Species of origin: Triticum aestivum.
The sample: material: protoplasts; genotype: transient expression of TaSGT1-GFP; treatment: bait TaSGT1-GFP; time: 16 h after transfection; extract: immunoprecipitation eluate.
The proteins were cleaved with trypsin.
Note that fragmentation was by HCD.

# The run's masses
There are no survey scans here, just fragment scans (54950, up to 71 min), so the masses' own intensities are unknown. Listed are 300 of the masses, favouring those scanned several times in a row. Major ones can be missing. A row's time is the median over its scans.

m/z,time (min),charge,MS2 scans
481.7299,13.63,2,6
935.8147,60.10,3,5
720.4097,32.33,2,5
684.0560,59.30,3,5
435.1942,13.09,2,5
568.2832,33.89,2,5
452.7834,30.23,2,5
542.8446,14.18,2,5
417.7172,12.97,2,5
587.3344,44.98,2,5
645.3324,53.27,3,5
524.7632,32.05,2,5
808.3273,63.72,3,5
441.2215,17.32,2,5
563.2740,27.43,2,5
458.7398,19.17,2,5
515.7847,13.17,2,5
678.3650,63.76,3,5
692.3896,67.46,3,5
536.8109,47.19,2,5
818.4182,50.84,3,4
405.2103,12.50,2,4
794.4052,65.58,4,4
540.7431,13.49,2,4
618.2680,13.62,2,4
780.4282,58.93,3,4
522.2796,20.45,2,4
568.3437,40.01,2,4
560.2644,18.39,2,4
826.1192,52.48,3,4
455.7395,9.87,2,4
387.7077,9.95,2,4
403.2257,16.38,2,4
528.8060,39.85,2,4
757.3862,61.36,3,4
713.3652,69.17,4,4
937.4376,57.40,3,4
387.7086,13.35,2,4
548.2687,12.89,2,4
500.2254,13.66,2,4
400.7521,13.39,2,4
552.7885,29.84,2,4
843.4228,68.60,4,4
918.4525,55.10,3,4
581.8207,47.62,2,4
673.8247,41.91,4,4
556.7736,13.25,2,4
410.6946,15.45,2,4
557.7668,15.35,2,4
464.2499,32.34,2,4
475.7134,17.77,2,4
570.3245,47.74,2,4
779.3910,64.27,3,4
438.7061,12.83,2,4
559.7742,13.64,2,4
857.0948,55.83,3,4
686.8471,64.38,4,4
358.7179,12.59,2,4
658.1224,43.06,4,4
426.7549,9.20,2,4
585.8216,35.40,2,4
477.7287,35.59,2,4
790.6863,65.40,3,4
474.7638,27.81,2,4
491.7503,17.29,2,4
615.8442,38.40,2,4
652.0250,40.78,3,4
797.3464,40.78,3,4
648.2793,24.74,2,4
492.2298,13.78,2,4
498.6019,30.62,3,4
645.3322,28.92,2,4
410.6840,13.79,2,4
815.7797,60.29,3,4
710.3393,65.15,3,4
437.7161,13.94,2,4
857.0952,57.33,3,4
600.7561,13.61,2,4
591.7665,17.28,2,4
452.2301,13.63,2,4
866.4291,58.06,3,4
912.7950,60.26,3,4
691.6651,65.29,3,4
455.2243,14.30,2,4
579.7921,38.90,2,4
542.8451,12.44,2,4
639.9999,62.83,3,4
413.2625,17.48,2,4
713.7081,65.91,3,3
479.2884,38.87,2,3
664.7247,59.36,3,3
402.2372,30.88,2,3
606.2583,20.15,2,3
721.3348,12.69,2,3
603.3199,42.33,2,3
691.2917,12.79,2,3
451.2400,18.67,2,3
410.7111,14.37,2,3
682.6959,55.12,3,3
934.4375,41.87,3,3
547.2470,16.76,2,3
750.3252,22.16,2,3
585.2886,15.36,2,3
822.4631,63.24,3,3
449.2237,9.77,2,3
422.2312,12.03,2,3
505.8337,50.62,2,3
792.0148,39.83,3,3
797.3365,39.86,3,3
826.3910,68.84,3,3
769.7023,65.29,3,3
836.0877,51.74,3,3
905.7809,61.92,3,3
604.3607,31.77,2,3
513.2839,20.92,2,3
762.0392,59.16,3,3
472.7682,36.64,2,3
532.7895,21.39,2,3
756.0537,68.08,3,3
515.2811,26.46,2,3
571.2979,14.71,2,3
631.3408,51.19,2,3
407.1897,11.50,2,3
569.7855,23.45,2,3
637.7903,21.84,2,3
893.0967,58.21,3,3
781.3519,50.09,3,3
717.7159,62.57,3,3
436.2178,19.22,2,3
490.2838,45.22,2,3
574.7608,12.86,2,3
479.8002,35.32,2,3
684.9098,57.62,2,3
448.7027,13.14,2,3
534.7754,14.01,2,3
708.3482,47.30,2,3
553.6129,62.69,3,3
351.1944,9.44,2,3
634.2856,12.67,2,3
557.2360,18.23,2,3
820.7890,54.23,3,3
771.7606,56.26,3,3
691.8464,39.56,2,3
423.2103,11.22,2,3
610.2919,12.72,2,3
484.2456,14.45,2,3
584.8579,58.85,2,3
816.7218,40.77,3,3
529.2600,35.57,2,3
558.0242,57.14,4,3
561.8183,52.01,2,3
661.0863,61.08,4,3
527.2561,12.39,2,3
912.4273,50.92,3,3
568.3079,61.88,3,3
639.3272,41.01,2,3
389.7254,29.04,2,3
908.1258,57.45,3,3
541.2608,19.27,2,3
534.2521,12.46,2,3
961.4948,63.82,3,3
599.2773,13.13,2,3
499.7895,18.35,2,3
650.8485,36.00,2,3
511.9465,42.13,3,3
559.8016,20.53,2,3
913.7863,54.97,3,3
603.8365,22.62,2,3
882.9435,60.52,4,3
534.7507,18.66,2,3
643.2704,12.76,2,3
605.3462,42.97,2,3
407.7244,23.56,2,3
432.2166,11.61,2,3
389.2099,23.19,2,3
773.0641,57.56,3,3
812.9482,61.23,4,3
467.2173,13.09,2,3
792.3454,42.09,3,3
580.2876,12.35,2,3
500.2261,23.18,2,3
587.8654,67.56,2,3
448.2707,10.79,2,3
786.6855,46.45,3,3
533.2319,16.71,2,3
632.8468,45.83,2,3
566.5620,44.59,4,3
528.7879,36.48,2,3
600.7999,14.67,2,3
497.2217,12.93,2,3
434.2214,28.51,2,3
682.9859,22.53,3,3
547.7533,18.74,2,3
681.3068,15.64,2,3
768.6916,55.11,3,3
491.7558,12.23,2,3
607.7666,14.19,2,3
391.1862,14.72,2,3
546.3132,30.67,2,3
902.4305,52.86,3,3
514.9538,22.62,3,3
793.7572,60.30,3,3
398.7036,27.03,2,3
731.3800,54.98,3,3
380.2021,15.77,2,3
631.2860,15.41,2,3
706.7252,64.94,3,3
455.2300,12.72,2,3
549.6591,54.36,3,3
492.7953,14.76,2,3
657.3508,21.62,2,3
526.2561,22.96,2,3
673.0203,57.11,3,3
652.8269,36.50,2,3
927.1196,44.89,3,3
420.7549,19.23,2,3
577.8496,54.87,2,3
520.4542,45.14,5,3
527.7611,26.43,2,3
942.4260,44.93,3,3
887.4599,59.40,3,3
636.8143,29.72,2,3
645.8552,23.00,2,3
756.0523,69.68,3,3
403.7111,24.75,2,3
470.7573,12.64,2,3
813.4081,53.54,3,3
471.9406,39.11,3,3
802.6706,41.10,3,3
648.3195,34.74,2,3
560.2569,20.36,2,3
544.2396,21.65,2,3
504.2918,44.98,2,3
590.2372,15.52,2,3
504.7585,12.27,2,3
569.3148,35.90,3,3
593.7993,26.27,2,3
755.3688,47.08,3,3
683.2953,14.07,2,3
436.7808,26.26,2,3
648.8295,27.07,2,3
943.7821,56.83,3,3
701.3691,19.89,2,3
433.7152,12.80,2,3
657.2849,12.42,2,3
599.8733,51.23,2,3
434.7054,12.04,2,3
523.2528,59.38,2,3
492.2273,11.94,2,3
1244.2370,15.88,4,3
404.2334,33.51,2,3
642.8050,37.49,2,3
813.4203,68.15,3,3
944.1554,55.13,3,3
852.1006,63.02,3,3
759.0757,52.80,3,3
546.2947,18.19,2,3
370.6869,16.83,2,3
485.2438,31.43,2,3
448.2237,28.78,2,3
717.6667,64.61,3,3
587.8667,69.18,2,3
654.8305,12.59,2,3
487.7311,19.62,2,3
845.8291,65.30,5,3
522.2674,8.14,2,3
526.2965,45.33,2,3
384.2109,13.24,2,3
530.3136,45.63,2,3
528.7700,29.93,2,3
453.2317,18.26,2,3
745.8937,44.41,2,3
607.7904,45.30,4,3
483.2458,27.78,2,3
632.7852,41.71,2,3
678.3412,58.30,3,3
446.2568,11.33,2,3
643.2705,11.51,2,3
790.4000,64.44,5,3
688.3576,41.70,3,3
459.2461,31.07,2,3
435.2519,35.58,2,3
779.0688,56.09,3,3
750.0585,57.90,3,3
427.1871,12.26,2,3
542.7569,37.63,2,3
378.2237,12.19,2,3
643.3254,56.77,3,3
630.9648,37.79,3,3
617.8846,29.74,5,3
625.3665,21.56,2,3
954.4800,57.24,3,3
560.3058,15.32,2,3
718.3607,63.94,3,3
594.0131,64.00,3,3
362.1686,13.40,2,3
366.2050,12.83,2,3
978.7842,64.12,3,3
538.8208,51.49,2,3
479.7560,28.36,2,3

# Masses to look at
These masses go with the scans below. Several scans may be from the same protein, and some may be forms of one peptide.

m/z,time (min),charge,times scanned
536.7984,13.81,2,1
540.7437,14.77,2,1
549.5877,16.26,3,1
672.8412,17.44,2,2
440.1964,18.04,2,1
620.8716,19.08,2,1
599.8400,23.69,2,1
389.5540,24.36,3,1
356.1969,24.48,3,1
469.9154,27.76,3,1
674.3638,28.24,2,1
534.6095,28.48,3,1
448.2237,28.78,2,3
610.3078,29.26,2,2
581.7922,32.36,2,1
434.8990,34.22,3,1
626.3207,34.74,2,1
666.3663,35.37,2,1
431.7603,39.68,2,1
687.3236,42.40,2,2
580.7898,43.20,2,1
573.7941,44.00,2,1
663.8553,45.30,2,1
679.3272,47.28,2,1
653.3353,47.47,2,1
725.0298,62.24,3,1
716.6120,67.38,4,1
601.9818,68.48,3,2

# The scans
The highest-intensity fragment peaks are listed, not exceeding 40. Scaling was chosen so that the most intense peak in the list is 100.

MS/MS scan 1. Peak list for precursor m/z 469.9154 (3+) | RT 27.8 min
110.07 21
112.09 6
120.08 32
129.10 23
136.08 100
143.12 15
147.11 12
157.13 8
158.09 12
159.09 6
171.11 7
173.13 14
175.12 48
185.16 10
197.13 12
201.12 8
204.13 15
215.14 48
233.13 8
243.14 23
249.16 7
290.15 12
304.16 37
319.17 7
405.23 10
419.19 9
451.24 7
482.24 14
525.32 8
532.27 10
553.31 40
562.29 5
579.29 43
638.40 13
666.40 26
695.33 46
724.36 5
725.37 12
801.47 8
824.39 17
Proposed peptide: RVAPELYPYGSR
Confidence: fairly high
Interpreted peaks:
* 136.08 = immonium Y
* 175.12 = y1
* 215.14 = EL-CO internal
* 579.29 = y5
* 553.31 = b5
* 120.08 = b2-NH3^2+
* 666.40 = b6
* 243.14 = EL internal
* 143.12 = VA-CO internal
* 482.24 = y4
* 638.40 = a6
* 290.15 = y5^2+
* 158.09 = y1-NH3
* 525.32 = a5
* 319.17 = y3
* 171.11 = VA internal
* 112.09 = immonium R-NH3

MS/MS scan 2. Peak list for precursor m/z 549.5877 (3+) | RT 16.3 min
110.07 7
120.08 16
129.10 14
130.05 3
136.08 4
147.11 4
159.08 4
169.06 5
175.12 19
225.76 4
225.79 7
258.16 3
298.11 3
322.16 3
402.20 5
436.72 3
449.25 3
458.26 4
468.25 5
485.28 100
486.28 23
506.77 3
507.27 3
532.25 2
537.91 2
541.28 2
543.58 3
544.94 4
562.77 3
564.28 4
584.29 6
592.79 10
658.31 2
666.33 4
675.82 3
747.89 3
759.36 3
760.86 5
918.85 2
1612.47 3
Proposed peptide: EGEFGDDSERPPRR
Confidence: high
Interpreted peaks:
* 175.12 = y1
* 120.08 = immonium F
* 592.79 = y10^2+
* 584.29 = y10-NH3^2+
* 169.06 = b2-H2O
* 666.33 = y11^2+
* 159.08 = a2
* 564.28 = y9^2+
* 507.27 = y8^2+ iso1
* 506.77 = y8^2+
* 449.25 = y7^2+
* 298.11 = b3-H2O
* 543.58 = prec-H2O^3+
* 759.36 = y13^2+

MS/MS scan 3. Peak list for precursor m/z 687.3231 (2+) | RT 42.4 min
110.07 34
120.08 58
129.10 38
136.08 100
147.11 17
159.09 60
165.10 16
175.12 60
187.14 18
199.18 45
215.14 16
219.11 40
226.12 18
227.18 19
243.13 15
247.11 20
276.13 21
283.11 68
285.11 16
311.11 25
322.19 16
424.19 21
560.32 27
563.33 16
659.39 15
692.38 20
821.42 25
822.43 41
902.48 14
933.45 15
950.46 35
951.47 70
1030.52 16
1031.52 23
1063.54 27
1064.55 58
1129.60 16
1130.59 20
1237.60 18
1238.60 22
Proposed peptide: M(ox)YLEEEQIFR
Confidence: high
Interpreted peaks:
* 136.08 = immonium Y
* 283.11 = a2
* 175.12 = y1
* 120.08 = immonium F
* 950.46 = y7
* 1063.54 = y8
* 311.11 = b2
* 821.42 = y6
* 424.19 = b3
* 692.38 = y5
* 247.11 = b2-CH4SO
* 563.33 = y4
* 322.19 = y2

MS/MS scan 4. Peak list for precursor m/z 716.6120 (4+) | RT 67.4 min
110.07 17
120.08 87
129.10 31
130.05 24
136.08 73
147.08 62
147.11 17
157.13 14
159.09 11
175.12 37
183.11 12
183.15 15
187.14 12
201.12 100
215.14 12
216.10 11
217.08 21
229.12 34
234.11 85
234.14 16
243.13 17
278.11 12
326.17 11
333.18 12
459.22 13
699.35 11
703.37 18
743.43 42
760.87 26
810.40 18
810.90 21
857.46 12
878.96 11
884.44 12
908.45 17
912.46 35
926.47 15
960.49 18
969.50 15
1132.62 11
Proposed peptide: none found

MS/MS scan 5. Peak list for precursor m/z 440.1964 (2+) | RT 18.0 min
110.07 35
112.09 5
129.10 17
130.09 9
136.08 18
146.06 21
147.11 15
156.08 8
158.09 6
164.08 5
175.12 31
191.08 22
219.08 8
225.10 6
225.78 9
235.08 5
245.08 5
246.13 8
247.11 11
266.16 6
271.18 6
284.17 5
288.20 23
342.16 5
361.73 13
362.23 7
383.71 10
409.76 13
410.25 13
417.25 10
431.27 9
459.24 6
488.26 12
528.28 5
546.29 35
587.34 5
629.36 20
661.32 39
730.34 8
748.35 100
Proposed peptide: MSDEELR
Confidence: high
Interpreted peaks:
* 748.35 = y6
* 661.32 = y5
* 546.29 = y4
* 175.12 = y1
* 288.20 = y2
* 191.08 = a2
* 417.25 = y3
* 730.34 = y6-H2O
* 219.08 = b2
* 271.18 = y2-NH3
* 158.09 = y1-NH3
* 528.28 = y4-H2O
* 245.08 = DE internal
* 112.09 = immonium R-NH3

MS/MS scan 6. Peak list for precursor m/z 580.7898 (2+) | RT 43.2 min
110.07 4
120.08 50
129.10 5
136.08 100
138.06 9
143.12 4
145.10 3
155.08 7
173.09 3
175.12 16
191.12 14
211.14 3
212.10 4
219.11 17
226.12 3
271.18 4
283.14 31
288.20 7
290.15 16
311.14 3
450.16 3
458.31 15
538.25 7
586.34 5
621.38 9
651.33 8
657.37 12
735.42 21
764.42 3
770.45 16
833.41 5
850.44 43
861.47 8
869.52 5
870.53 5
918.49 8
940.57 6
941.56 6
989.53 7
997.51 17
Proposed peptide: YFDNYGIIR
Confidence: high
Interpreted peaks:
* 136.08 = immonium Y
* 120.08 = immonium F
* 850.44 = y7
* 283.14 = a2
* 735.42 = y6
* 997.51 = y8
* 175.12 = y1
* 458.31 = y4
* 621.38 = y5
* 288.20 = y2
* 833.41 = y7-NH3
* 271.18 = y2-NH3
* 450.16 = DNYG internal
* 311.14 = b2
Likely co-fragmented peptide: AFAVLANSPLR (2+, m/z 579.83): b2 219.11, b3 290.15, y5 586.34, y6 657.37, y7 770.45, y8 869.52

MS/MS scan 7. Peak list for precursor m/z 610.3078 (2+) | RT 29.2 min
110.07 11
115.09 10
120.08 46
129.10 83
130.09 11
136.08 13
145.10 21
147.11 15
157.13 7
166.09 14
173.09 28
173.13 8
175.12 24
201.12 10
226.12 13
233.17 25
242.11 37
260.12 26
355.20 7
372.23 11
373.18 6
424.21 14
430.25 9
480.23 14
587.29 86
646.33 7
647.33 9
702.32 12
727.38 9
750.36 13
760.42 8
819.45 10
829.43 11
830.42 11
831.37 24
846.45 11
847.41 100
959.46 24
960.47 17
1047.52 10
Proposed peptide: TASLPSGSGWTR
Confidence: fairly high
Interpreted peaks:
* 847.41 = y8
* 242.11 = b3-H2O
* 173.09 = b2
* 260.12 = b3
* 175.12 = y1
* 145.10 = a2
* 424.21 = y8^2+
* 750.36 = y7
* 1047.52 = y10
* 355.20 = b4-H2O

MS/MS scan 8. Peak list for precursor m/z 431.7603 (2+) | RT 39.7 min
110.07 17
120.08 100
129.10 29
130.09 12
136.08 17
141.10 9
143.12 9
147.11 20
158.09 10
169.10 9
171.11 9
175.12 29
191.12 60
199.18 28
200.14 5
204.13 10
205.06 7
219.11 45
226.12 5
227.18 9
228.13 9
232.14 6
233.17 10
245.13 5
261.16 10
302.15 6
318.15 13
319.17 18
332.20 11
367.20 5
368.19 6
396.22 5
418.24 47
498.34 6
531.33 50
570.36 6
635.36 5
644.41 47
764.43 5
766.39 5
Proposed peptide: AFLLVGSR
Confidence: high
Interpreted peaks:
* 120.08 = immonium F
* 191.12 = a2
* 531.33 = y5
* 418.24 = y4
* 644.41 = y6
* 219.11 = b2
* 175.12 = y1
* 199.18 = LL-CO internal
* 319.17 = y3
* 332.20 = b3
* 233.17 = FL-CO internal
* 158.09 = y1-NH3
* 261.16 = FL internal
* 227.18 = LL internal
* 302.15 = y3-NH3
* 245.13 = y2-NH3

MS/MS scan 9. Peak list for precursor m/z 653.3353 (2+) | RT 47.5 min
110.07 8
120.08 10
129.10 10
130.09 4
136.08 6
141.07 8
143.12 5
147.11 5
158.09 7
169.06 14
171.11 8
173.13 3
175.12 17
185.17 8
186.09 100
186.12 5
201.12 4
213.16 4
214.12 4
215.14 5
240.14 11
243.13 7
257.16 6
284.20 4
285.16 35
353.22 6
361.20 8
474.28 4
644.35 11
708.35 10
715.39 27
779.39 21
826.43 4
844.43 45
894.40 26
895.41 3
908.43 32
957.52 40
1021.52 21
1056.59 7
Proposed peptide: ANVLEASM(ox)LWR
Confidence: high
Interpreted peaks:
* 186.09 = b2
* 844.43 = y7-CH4SO
* 957.52 = y8-CH4SO
* 285.16 = b3
* 908.43 = y7
* 715.39 = y6-CH4SO
* 1021.52 = y8
* 779.39 = y6
* 175.12 = y1
* 169.06 = b2-NH3
* 644.35 = y5-CH4SO
* 708.35 = y5
* 361.20 = y2
* 185.17 = VL-CO internal
* 1056.59 = y9-CH4SO
* 243.13 = LE internal
* 158.09 = a2
* 257.16 = a3
* 186.12 = NV-CO internal
* 215.14 = LE-CO internal
* 213.16 = VL internal
* 214.12 = NV internal
* 474.28 = y3

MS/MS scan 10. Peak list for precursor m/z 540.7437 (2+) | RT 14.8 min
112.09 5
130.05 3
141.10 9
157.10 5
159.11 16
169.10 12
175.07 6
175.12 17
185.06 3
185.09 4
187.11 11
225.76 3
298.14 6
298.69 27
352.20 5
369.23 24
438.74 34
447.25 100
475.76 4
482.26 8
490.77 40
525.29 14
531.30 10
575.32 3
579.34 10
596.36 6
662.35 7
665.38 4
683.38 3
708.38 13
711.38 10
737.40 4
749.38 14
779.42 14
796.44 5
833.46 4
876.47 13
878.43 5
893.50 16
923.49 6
Proposed peptide: DSESSGELTR
Confidence: fairly high
Interpreted peaks:
* 175.12 = y1
* 749.38 = y7
* 662.35 = y6
* 175.07 = a2
* 112.09 = immonium R-NH3
* 878.43 = y8
* 575.32 = y5
* 185.06 = b2-H2O

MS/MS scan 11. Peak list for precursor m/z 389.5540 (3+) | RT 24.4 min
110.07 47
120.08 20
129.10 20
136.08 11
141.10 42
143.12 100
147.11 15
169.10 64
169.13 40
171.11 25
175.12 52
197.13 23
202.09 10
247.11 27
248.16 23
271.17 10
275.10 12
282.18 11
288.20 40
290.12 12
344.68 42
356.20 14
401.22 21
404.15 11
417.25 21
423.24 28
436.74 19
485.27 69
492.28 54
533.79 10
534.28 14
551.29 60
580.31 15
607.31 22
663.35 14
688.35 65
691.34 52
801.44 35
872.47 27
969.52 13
Proposed peptide: VPPALHQFTR via the M+1 peak
Confidence: high
Interpreted peaks:
* 485.27 = y8^2+
* 688.35 = y5
* 169.10 = PA internal
* 551.29 = y4
* 175.12 = y1
* 110.07 = immonium H
* 344.68 = y5^2+
* 141.10 = PA-CO internal
* 169.13 = a2
* 801.44 = y6
* 423.24 = y3
* 872.47 = y7
* 197.13 = b2
* 401.22 = y6^2+
* 120.08 = immonium F
* 436.74 = y7^2+
* 356.20 = y9^3+
* 969.52 = y8
* 282.18 = PAL internal
* 533.79 = y9^2+

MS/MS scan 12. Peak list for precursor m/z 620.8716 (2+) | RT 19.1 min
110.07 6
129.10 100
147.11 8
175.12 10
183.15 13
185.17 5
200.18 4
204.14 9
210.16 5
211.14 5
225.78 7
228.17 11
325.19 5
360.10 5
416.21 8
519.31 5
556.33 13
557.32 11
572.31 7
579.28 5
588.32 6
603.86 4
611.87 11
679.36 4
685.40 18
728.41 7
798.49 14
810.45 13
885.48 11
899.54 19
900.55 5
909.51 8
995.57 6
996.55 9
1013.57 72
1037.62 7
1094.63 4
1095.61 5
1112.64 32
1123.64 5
Proposed peptide: KVNTLIRPDGK
Confidence: high
Interpreted peaks:
* 129.10 = y1-H2O
* 1013.57 = y9
* 1112.64 = y10
* 899.54 = y8
* 685.40 = y6
* 798.49 = y7
* 611.87 = prec-H2O^2+
* 228.17 = b2
* 996.55 = y9-NH3
* 204.14 = y2
* 147.11 = y1
* 416.21 = y4
* 1037.62 = b9
* 572.31 = y5
* 995.57 = y9-H2O
* 519.31 = b9^2+
* 325.19 = b3-NH3
* 210.16 = b2-H2O
* 1095.61 = y10-NH3
* 211.14 = b2-NH3
* 200.18 = a2
* 1094.63 = b10

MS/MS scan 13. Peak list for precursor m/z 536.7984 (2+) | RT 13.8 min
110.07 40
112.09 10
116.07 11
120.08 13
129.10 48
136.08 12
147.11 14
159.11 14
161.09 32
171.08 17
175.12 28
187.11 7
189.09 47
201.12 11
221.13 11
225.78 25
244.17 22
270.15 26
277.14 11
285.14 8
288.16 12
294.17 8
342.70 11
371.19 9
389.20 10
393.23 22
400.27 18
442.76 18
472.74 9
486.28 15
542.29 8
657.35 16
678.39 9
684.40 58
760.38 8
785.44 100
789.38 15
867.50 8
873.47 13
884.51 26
Proposed peptide: TSVTFHRPK
Confidence: high
Interpreted peaks:
* 785.44 = y6
* 684.40 = y5
* 129.10 = y1-H2O
* 189.09 = b2
* 110.07 = immonium H
* 161.09 = a2
* 884.51 = y7
* 270.15 = b3-H2O
* 244.17 = y2
* 393.23 = y6^2+
* 442.76 = y7^2+
* 400.27 = y3
* 171.08 = b2-H2O
* 486.28 = y8^2+
* 147.11 = y1
* 159.11 = SV-CO internal
* 120.08 = immonium F
* 288.16 = b3
* 201.12 = VT internal
* 342.70 = y5^2+
* 389.20 = b4
* 112.09 = immonium R-NH3
* 371.19 = b4-H2O
* 285.14 = FH internal
* 867.50 = y7-NH3
* 294.17 = HR internal
* 187.11 = SV internal

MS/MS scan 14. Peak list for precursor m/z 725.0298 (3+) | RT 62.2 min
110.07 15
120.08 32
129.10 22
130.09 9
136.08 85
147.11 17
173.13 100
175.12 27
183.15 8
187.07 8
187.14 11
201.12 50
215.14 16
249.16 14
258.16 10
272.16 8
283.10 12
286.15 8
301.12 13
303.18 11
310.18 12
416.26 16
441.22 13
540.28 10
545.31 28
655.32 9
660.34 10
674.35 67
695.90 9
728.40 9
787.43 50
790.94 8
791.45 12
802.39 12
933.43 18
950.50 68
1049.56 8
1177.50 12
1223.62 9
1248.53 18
Proposed peptide: LTDSFLDGTSSVYLEELQR
Confidence: high
Interpreted peaks:
* 136.08 = immonium Y
* 950.50 = y7
* 674.35 = y5
* 787.43 = y6
* 120.08 = immonium F
* 545.31 = y4
* 175.12 = y1
* 416.26 = y3
* 215.14 = b2
* 187.14 = a2
* 303.18 = y2
* 1223.62 = y10
* 1049.56 = y8
* 286.15 = y2-NH3
Likely co-fragmented peptide: SLADEMFDVMYK (2+, m/z 724.83): y1 147.11, b2 201.12, y2 310.18, y3 441.22, y4 540.28, y5 655.32, y7 933.43, y9 1177.50, y10 1248.53

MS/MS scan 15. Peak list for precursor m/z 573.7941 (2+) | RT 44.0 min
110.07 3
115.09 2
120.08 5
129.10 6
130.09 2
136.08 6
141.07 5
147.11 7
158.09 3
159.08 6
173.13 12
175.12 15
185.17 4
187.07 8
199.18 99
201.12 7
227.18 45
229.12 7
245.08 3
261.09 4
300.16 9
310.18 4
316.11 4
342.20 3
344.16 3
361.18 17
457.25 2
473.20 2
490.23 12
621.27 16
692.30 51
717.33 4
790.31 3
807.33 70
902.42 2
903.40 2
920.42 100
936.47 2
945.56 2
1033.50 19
Proposed peptide: LLLDAMEGER
Confidence: high
Interpreted peaks:
* 920.42 = y8
* 199.18 = a2
* 807.33 = y7
* 692.30 = y6
* 227.18 = b2
* 1033.50 = y9
* 361.18 = y3
* 621.27 = y5
* 175.12 = y1
* 490.23 = y4
* 300.16 = LDA internal
* 187.07 = DA internal
* 229.12 = LD internal
* 201.12 = LD-CO internal
* 159.08 = DA-CO internal
* 261.09 = ME internal
* 316.11 = EGE internal
* 344.16 = y3-NH3
* 158.09 = y1-NH3
* 342.20 = LLD internal
* 790.31 = y7-NH3
* 473.20 = y4-NH3

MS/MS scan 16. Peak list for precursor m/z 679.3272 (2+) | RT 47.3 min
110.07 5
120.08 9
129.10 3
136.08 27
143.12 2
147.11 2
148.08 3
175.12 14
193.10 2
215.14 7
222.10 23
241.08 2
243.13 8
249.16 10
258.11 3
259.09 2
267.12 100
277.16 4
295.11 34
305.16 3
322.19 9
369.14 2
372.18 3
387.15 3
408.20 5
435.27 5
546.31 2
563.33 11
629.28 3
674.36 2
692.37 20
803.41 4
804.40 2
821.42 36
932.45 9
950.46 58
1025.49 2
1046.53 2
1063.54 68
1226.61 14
Against scan 3, this peptide measures about 15.99 Da lighter. Shared peaks include scan 3's y1, y2, y4, y5, y6, y7 and y8. Shifted by that mass: scan 3's b2 to 295.11, b3 to 408.20.
Proposed peptide: MYLEEEQIFR
Confidence: high
Interpreted peaks:
* 267.12 = a2
* 1063.54 = y8
* 950.46 = y7
* 821.42 = y6
* 295.11 = b2
* 136.08 = immonium Y
* 692.37 = y5
* 175.12 = y1
* 1226.61 = y9
* 563.33 = y4
* 249.16 = YL-CO internal
* 932.45 = y7-H2O
* 322.19 = y2
* 120.08 = immonium F
* 243.13 = LE internal
* 215.14 = LE-CO internal
* 435.27 = y3
* 408.20 = b3
* 277.16 = YL internal
* 803.41 = y6-H2O
* 305.16 = y2-NH3
* 387.15 = EEQ internal
* 372.18 = LEE internal
* 258.11 = EQ internal
* 1046.53 = y8-NH3
* 546.31 = y4-NH3
* 369.14 = EEQ-H2O internal
* 674.36 = y5-H2O

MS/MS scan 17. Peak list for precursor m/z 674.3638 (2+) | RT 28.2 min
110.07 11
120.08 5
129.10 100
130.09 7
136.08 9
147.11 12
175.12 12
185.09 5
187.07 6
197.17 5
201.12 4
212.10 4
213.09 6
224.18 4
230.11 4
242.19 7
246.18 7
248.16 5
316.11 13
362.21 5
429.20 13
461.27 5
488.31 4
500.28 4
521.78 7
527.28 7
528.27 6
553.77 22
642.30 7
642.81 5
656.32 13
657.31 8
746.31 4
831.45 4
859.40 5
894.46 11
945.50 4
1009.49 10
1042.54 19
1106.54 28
Proposed peptide: KLPDGSLM(ox)EITK
Confidence: fairly high
Interpreted peaks:
* 129.10 = y1-H2O
* 1106.54 = y10
* 553.77 = y10^2+
* 1042.54 = y10-CH4SO
* 147.11 = y1
* 894.46 = y8
* 1009.49 = y9
* 521.78 = y10-CH4SO^2+
* 242.19 = b2
* 130.09 = y1-NH3
* 248.16 = y2
* 945.50 = y9-CH4SO
* 224.18 = b2-H2O

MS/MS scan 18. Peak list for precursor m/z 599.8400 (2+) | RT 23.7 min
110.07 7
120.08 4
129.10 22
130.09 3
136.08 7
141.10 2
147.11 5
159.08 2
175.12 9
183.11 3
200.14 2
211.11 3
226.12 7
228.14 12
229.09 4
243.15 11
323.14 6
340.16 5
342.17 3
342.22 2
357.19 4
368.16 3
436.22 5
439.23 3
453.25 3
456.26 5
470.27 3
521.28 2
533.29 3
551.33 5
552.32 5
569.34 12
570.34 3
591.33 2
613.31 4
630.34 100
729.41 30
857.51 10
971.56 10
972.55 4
Proposed peptide: INNKVPGLGMR
Confidence: high
Interpreted peaks:
* 630.34 = y6
* 729.41 = y7
* 228.14 = b2
* 569.34 = b5
* 243.15 = NK internal
* 971.56 = y9
* 857.51 = y8
* 175.12 = y1
* 552.32 = b5-NH3
* 551.33 = b5-H2O
* 456.26 = NNKV internal
* 613.31 = y6-NH3
* 357.19 = NNK internal
* 229.09 = NN internal
* 533.29 = y5
* 453.25 = b4-NH3
* 211.11 = b2-NH3
* 470.27 = b4
* 342.22 = NKV internal
* 200.14 = a2

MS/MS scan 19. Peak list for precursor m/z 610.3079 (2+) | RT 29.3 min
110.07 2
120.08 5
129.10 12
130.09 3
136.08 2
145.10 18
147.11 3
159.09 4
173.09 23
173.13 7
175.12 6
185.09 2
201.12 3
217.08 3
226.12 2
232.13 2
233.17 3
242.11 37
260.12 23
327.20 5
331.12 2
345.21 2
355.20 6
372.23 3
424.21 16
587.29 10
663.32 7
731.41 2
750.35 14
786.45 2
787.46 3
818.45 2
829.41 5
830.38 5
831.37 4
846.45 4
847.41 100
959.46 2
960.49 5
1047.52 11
The same precursor as scan 7 and at about the same time. The peaks in common include that scan's b2, b3, y1, y7, y8, y8^2+ and y10.
Proposed peptide: TASLPSGSGWTR
Confidence: high
Interpreted peaks:
* 847.41 = y8
* 242.11 = b3-H2O
* 173.09 = b2
* 260.12 = b3
* 145.10 = a2
* 424.21 = y8^2+
* 750.35 = y7
* 1047.52 = y10
* 173.13 = SL-CO internal
* 663.32 = y6
* 175.12 = y1
* 355.20 = b4-H2O
* 960.49 = y9
* 830.38 = y8-NH3
* 159.09 = immonium W
* 201.12 = SL internal
* 185.09 = PS internal
* 232.13 = a3

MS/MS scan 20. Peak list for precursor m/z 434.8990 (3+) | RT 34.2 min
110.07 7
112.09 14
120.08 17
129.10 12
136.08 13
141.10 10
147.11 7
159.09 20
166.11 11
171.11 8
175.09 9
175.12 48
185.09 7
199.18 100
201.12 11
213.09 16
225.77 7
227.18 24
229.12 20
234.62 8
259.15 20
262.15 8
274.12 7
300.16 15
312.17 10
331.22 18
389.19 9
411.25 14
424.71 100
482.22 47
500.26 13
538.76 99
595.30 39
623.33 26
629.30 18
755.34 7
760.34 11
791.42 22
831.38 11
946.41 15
Proposed peptide: LLLDAMEGERR
Confidence: high
Interpreted peaks:
* 424.71 = y7^2+
* 199.18 = a2
* 538.76 = y9^2+
* 175.12 = y1
* 482.22 = y8^2+
* 595.30 = y10^2+
* 227.18 = b2
* 229.12 = LD internal
* 259.15 = y4^2+
* 629.30 = y5-NH3
* 331.22 = y2
* 946.41 = y8-NH3
* 300.16 = LDA internal
* 112.09 = immonium R-NH3
* 500.26 = y4-NH3
* 831.38 = y7-NH3
* 201.12 = LD-CO internal
* 166.11 = y2^2+
* 760.34 = y6-NH3
* 389.19 = y6^2+

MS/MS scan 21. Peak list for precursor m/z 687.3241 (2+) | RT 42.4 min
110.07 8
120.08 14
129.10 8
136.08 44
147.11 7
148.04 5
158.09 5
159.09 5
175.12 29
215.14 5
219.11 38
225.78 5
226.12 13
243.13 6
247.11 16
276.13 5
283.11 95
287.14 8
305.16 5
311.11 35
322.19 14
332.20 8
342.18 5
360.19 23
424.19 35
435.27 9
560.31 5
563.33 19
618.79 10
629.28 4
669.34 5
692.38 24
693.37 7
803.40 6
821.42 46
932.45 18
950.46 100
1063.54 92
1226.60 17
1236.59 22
Same precursor as scan 3 and at about the same time. Recurring here: that scan's b3, y1, y2, y4, y5, y6, y7 and y8.
Proposed peptide: M(ox)YLEEEQIFR
Confidence: high
Interpreted peaks:
* 950.46 = y7
* 283.11 = a2
* 1063.54 = y8
* 821.42 = y6
* 136.08 = immonium Y
* 424.19 = b3
* 311.11 = b2
* 175.12 = y1
* 692.38 = y5
* 360.19 = b3-CH4SO
* 563.33 = y4
* 932.45 = y7-H2O
* 1226.60 = y9
* 247.11 = b2-CH4SO
* 322.19 = y2
* 120.08 = immonium F
* 435.27 = y3
* 803.40 = y6-H2O
* 243.13 = LE internal
* 305.16 = y2-NH3
* 158.09 = y1-NH3
* 215.14 = LE-CO internal

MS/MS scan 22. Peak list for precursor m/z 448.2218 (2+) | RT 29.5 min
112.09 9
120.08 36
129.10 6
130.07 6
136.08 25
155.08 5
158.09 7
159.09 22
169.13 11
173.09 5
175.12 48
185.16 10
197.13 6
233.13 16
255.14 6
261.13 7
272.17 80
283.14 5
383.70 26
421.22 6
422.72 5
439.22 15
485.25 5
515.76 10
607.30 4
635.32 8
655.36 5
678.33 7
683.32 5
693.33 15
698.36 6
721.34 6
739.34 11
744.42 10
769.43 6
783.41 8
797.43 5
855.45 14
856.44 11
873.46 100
Proposed peptide: M(ox)LTFDPR
Confidence: medium
Interpreted peaks:
* 272.17 = y2
* 175.12 = y1
* 120.08 = immonium F
* 233.13 = a2
* 439.22 = prec-H2O^2+
* 112.09 = immonium R-NH3
* 635.32 = y5
* 261.13 = b2
* 158.09 = y1-NH3
* 255.14 = y2-NH3
* 197.13 = b2-CH4SO

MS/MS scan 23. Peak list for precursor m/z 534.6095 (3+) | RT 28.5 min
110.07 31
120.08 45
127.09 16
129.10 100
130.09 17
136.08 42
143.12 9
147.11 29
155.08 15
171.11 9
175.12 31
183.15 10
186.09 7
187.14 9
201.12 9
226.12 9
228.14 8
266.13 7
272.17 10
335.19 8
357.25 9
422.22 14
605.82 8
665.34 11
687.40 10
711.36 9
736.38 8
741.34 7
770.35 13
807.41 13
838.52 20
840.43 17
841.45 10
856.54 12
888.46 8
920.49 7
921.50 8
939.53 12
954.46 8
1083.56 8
Proposed peptide: GPVGAHYLAANYNVR
Confidence: fairly high
Interpreted peaks:
* 136.08 = immonium Y
* 175.12 = y1
* 110.07 = immonium H
* 127.09 = a2
* 155.08 = b2
* 807.41 = y7
* 665.34 = y5
* 736.38 = y6
* 921.50 = y8 iso1
* 1083.56 = y9
* 228.14 = VGA internal
* 920.49 = y8
* 266.13 = GAH internal

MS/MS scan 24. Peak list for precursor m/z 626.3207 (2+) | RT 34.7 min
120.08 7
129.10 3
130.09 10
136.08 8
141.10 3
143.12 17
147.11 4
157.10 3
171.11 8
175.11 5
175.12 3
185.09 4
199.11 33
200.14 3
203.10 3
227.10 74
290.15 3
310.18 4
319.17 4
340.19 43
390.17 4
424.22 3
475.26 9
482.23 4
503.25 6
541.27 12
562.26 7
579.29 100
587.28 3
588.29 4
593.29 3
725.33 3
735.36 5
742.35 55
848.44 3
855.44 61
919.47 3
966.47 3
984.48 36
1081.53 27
Compared with scan 1, the neutral mass is about 156.10 Da lighter. Recurring here: scan 1's y1, y3, y4, y5 and y5^2+.
Proposed peptide: VAPELYPYGSR
Confidence: high
Interpreted peaks:
* 579.29 = y5
* 227.10 = PE internal
* 855.44 = y7
* 742.35 = y6
* 340.19 = PEL internal
* 984.48 = y8
* 199.11 = PE-CO internal
* 1081.53 = y9
* 143.12 = a2
* 541.27 = y9^2+
* 171.11 = b2
* 136.08 = immonium Y
* 562.26 = y5-NH3
* 503.25 = PELY internal
* 482.23 = y4
* 319.17 = y3
* 725.33 = y6-NH3
* 290.15 = y5^2+
* 175.12 = y1
* 966.47 = y8-H2O

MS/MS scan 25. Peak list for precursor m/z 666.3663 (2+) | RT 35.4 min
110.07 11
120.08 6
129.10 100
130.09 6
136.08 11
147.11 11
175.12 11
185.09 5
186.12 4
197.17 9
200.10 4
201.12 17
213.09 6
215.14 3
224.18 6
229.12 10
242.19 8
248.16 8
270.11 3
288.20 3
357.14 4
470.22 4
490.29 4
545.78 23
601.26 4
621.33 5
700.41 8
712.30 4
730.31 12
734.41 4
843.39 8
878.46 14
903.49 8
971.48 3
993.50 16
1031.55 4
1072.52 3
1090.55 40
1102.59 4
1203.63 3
Compared with scan 17, the neutral mass is about 15.99 Da lighter. The peaks in common include that scan's b2, y1 and y2. Shifted by that mass, divided by the ion's charge: that scan's y8 to 878.46, y9 to 993.50, y10 to 1090.55, y10^2+ to 545.78.
Proposed peptide: KLPDGSLMEITK
Confidence: high
Interpreted peaks:
* 129.10 = y1-H2O
* 1090.55 = y10
* 545.78 = y10^2+
* 993.50 = y9
* 878.46 = y8
* 147.11 = y1
* 248.16 = y2
* 242.19 = b2
* 130.09 = y1-NH3
* 224.18 = b2-H2O
* 621.33 = y5
* 490.29 = y4
* 734.41 = y6
* 357.14 = PDGS internal
* 470.22 = PDGSL internal
* 1203.63 = y11
* 1072.52 = y10-H2O
* 270.11 = PDG internal
* 971.48 = b9

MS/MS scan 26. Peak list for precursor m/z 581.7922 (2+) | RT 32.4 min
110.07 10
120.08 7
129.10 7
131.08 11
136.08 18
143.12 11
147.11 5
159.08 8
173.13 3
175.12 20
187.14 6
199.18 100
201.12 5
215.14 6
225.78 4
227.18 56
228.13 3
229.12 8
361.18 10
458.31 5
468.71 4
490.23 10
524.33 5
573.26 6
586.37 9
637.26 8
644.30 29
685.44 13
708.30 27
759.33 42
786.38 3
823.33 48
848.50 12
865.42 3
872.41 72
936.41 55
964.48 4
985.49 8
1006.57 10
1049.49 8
Compared with scan 15, this peptide measures about 16.00 Da heavier. Shared peaks include that scan's b2, y1, y3 and y4. Shifted by that mass: that scan's y5 to 637.26, y6 to 708.30, y7 to 823.33, y8 to 936.41, y9 to 1049.49.
Proposed peptide: LLLDAM(ox)EGER
Confidence: high
Interpreted peaks:
* 199.18 = a2
* 872.41 = y8-CH4SO
* 227.18 = b2
* 936.41 = y8
* 823.33 = y7
* 759.33 = y7-CH4SO
* 644.30 = y6-CH4SO
* 708.30 = y6
* 175.12 = y1
* 490.23 = y4
* 361.18 = y3
* 229.12 = LD internal
* 637.26 = y5
* 985.49 = y9-CH4SO
* 1049.49 = y9
* 201.12 = LD-CO internal
* 468.71 = y8^2+

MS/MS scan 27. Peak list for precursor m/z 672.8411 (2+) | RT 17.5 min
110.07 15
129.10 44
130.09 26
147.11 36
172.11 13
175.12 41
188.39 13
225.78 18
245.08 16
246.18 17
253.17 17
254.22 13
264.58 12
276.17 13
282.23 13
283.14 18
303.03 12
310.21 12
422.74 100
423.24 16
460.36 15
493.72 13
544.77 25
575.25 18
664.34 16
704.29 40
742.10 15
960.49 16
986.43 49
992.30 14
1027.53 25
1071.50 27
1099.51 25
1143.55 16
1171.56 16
Proposed peptide: no confident match

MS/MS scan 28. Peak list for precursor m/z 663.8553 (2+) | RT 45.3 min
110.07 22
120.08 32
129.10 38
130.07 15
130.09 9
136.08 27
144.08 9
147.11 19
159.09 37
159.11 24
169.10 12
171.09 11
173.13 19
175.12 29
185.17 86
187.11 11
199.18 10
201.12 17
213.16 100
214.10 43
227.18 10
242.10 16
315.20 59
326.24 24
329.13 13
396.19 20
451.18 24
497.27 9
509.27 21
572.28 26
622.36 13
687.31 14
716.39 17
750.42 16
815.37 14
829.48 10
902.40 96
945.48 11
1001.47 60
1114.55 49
Proposed peptide: VLLVSQDSFYR
Confidence: high
Interpreted peaks:
* 213.16 = b2
* 902.40 = y7
* 185.17 = a2
* 1001.47 = y8
* 1114.55 = y9
* 120.08 = immonium F
* 175.12 = y1
* 136.08 = immonium Y
* 572.28 = y4
* 159.11 = VS-CO internal
* 326.24 = b3
* 815.37 = y6
* 687.31 = y5
* 169.10 = VS-H2O internal
* 187.11 = VS internal
* 227.18 = LL internal
* 199.18 = LL-CO internal

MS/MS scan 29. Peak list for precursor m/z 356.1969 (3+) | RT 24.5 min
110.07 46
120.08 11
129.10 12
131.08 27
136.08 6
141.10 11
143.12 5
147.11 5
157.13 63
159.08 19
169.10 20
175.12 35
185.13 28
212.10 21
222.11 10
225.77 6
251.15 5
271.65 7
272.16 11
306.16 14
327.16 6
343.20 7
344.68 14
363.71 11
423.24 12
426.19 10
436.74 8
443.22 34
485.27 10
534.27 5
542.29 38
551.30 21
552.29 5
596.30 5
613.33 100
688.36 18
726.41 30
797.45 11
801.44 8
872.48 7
Proposed peptide: PPALHQFTR
Confidence: high
Interpreted peaks:
* 110.07 = immonium H
* 175.12 = y1
* 551.30 = y4
* 688.36 = y5
* 344.68 = y5^2+
* 423.24 = y3
* 120.08 = immonium F
* 485.27 = y8^2+
* 801.44 = y6
* 436.74 = y7^2+
* 872.48 = y7
* 534.27 = y4-NH3

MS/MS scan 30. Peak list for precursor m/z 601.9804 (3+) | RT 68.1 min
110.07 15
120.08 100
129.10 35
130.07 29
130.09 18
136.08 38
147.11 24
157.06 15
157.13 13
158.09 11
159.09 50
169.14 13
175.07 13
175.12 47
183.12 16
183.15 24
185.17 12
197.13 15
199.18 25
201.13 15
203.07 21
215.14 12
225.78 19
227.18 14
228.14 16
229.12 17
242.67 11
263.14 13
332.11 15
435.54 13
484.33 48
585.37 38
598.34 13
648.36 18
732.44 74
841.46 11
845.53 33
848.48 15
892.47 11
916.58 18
Proposed peptide: SDELDAAWAIFTPVLR
Confidence: fairly high
Interpreted peaks:
* 120.08 = immonium F
* 732.44 = y6
* 159.09 = immonium W
* 484.33 = y4
* 175.12 = y1
* 585.37 = y5
* 845.53 = y7
* 203.07 = b2
* 916.58 = y8
* 229.12 = LD internal
* 332.11 = b3
* 201.13 = LD-CO internal
* 197.13 = PV internal
* 175.07 = a2
* 169.14 = PV-CO internal
* 158.09 = y1-NH3
* 242.67 = y4^2+

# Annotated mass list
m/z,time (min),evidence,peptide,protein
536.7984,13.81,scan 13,TSVTFHRPK,Large ribosomal subunit protein uL23 N-terminal domain-containing protein (A0A9R1DKW2)
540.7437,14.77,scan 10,DSESSGELTR,Glucose-6-phosphate 1-dehydrogenase (A0A9R1I7Z5)
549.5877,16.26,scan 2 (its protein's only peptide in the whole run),EGEFGDDSERPPRR,Hyaluronan/mRNA-binding protein domain-containing protein (A0A3B5ZZA0) (rests on one peptide)
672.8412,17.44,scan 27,no label,-
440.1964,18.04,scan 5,MSDEELR,Glucose-6-phosphate 1-dehydrogenase (A0A9R1I7Z5)
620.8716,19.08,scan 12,KVNTLIRPDGK,Large ribosomal subunit protein uL23 N-terminal domain-containing protein (A0A9R1DKW2)
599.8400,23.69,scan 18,INNKVPGLGMR,Glucose-6-phosphate 1-dehydrogenase (A0A9R1I7Z5)
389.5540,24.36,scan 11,VPPALHQFTR via the M+1 peak,60S ribosomal protein L7a (A0A9R1H6G3)
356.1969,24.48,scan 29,PPALHQFTR,60S ribosomal protein L7a (A0A9R1H6G3)
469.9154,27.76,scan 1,RVAPELYPYGSR,Glucose-6-phosphate 1-dehydrogenase (A0A9R1I7Z5)
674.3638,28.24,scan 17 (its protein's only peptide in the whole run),KLPDGSLM(ox)EITK,enoyl-[acyl-carrier-protein] reductase (NADH) (A0A9R1HV70) (rests on one peptide)
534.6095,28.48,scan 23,GPVGAHYLAANYNVR,Glucose-6-phosphate 1-dehydrogenase (A0A9R1I7Z5)
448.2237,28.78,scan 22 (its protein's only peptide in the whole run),M(ox)LTFDPR (uncertain),"FLRS, if the peptide is right (rests on one peptide)"
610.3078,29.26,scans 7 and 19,TASLPSGSGWTR,Glucose-6-phosphate 1-dehydrogenase (A0A9R1I7Z5)
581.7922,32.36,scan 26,LLLDAM(ox)EGER,Glucose-6-phosphate 1-dehydrogenase (A0A9R1I7Z5)
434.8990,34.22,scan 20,LLLDAMEGERR,Glucose-6-phosphate 1-dehydrogenase (A0A9R1I7Z5)
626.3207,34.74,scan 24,VAPELYPYGSR,Glucose-6-phosphate 1-dehydrogenase (A0A9R1I7Z5)
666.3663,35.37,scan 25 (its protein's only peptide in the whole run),KLPDGSLMEITK,enoyl-[acyl-carrier-protein] reductase (NADH) (A0A9R1HV70) (rests on one peptide)
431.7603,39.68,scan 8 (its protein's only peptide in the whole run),AFLLVGSR,Uncharacterized protein (A0A3B6KDR6) (rests on one peptide)
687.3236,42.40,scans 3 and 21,M(ox)YLEEEQIFR,Glucose-6-phosphate 1-dehydrogenase (A0A9R1I7Z5)
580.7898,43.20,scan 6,YFDNYGIIR,Glucose-6-phosphate 1-dehydrogenase (A0A9R1I7Z5)
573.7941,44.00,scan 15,LLLDAMEGER,Glucose-6-phosphate 1-dehydrogenase (A0A9R1I7Z5)
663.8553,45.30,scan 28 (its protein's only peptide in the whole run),VLLVSQDSFYR,Uridine kinase (A0A3B6SJ27) (rests on one peptide)
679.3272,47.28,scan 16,MYLEEEQIFR,Glucose-6-phosphate 1-dehydrogenase (A0A9R1I7Z5)
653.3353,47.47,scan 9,ANVLEASM(ox)LWR,-
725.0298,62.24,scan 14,LTDSFLDGTSSVYLEELQR,-
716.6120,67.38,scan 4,no label,-
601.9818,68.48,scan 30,SDELDAAWAIFTPVLR,Glucose-6-phosphate 1-dehydrogenase (A0A9R1I7Z5)

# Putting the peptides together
- Scans 1, 3, 5, 6, 7, 10, 15, 16, 18, 19, 20, 21, 23, 24, 26 and 30: 12 peptides of Glucose-6-phosphate 1-dehydrogenase (CFC21_082871, A0A9R1I7Z5). These scans cover residues 185-191, 271-282, 292-301, 305-314, 365-373, 525-535, 560-570, 575-590 and 596-622 of its 632 residues.
- Scans 11 and 29: 2 peptides of 60S ribosomal protein L7a (CFC21_066623, A0A9R1H6G3). These scans cover residues 70-79 of its 259 residues.
- Scans 12 and 13: 2 peptides of Large ribosomal subunit protein uL23 N-terminal domain-containing protein (CFC21_010645, A0A9R1DKW2). These scans cover residues 62-70 and 143-153 of its 176 residues.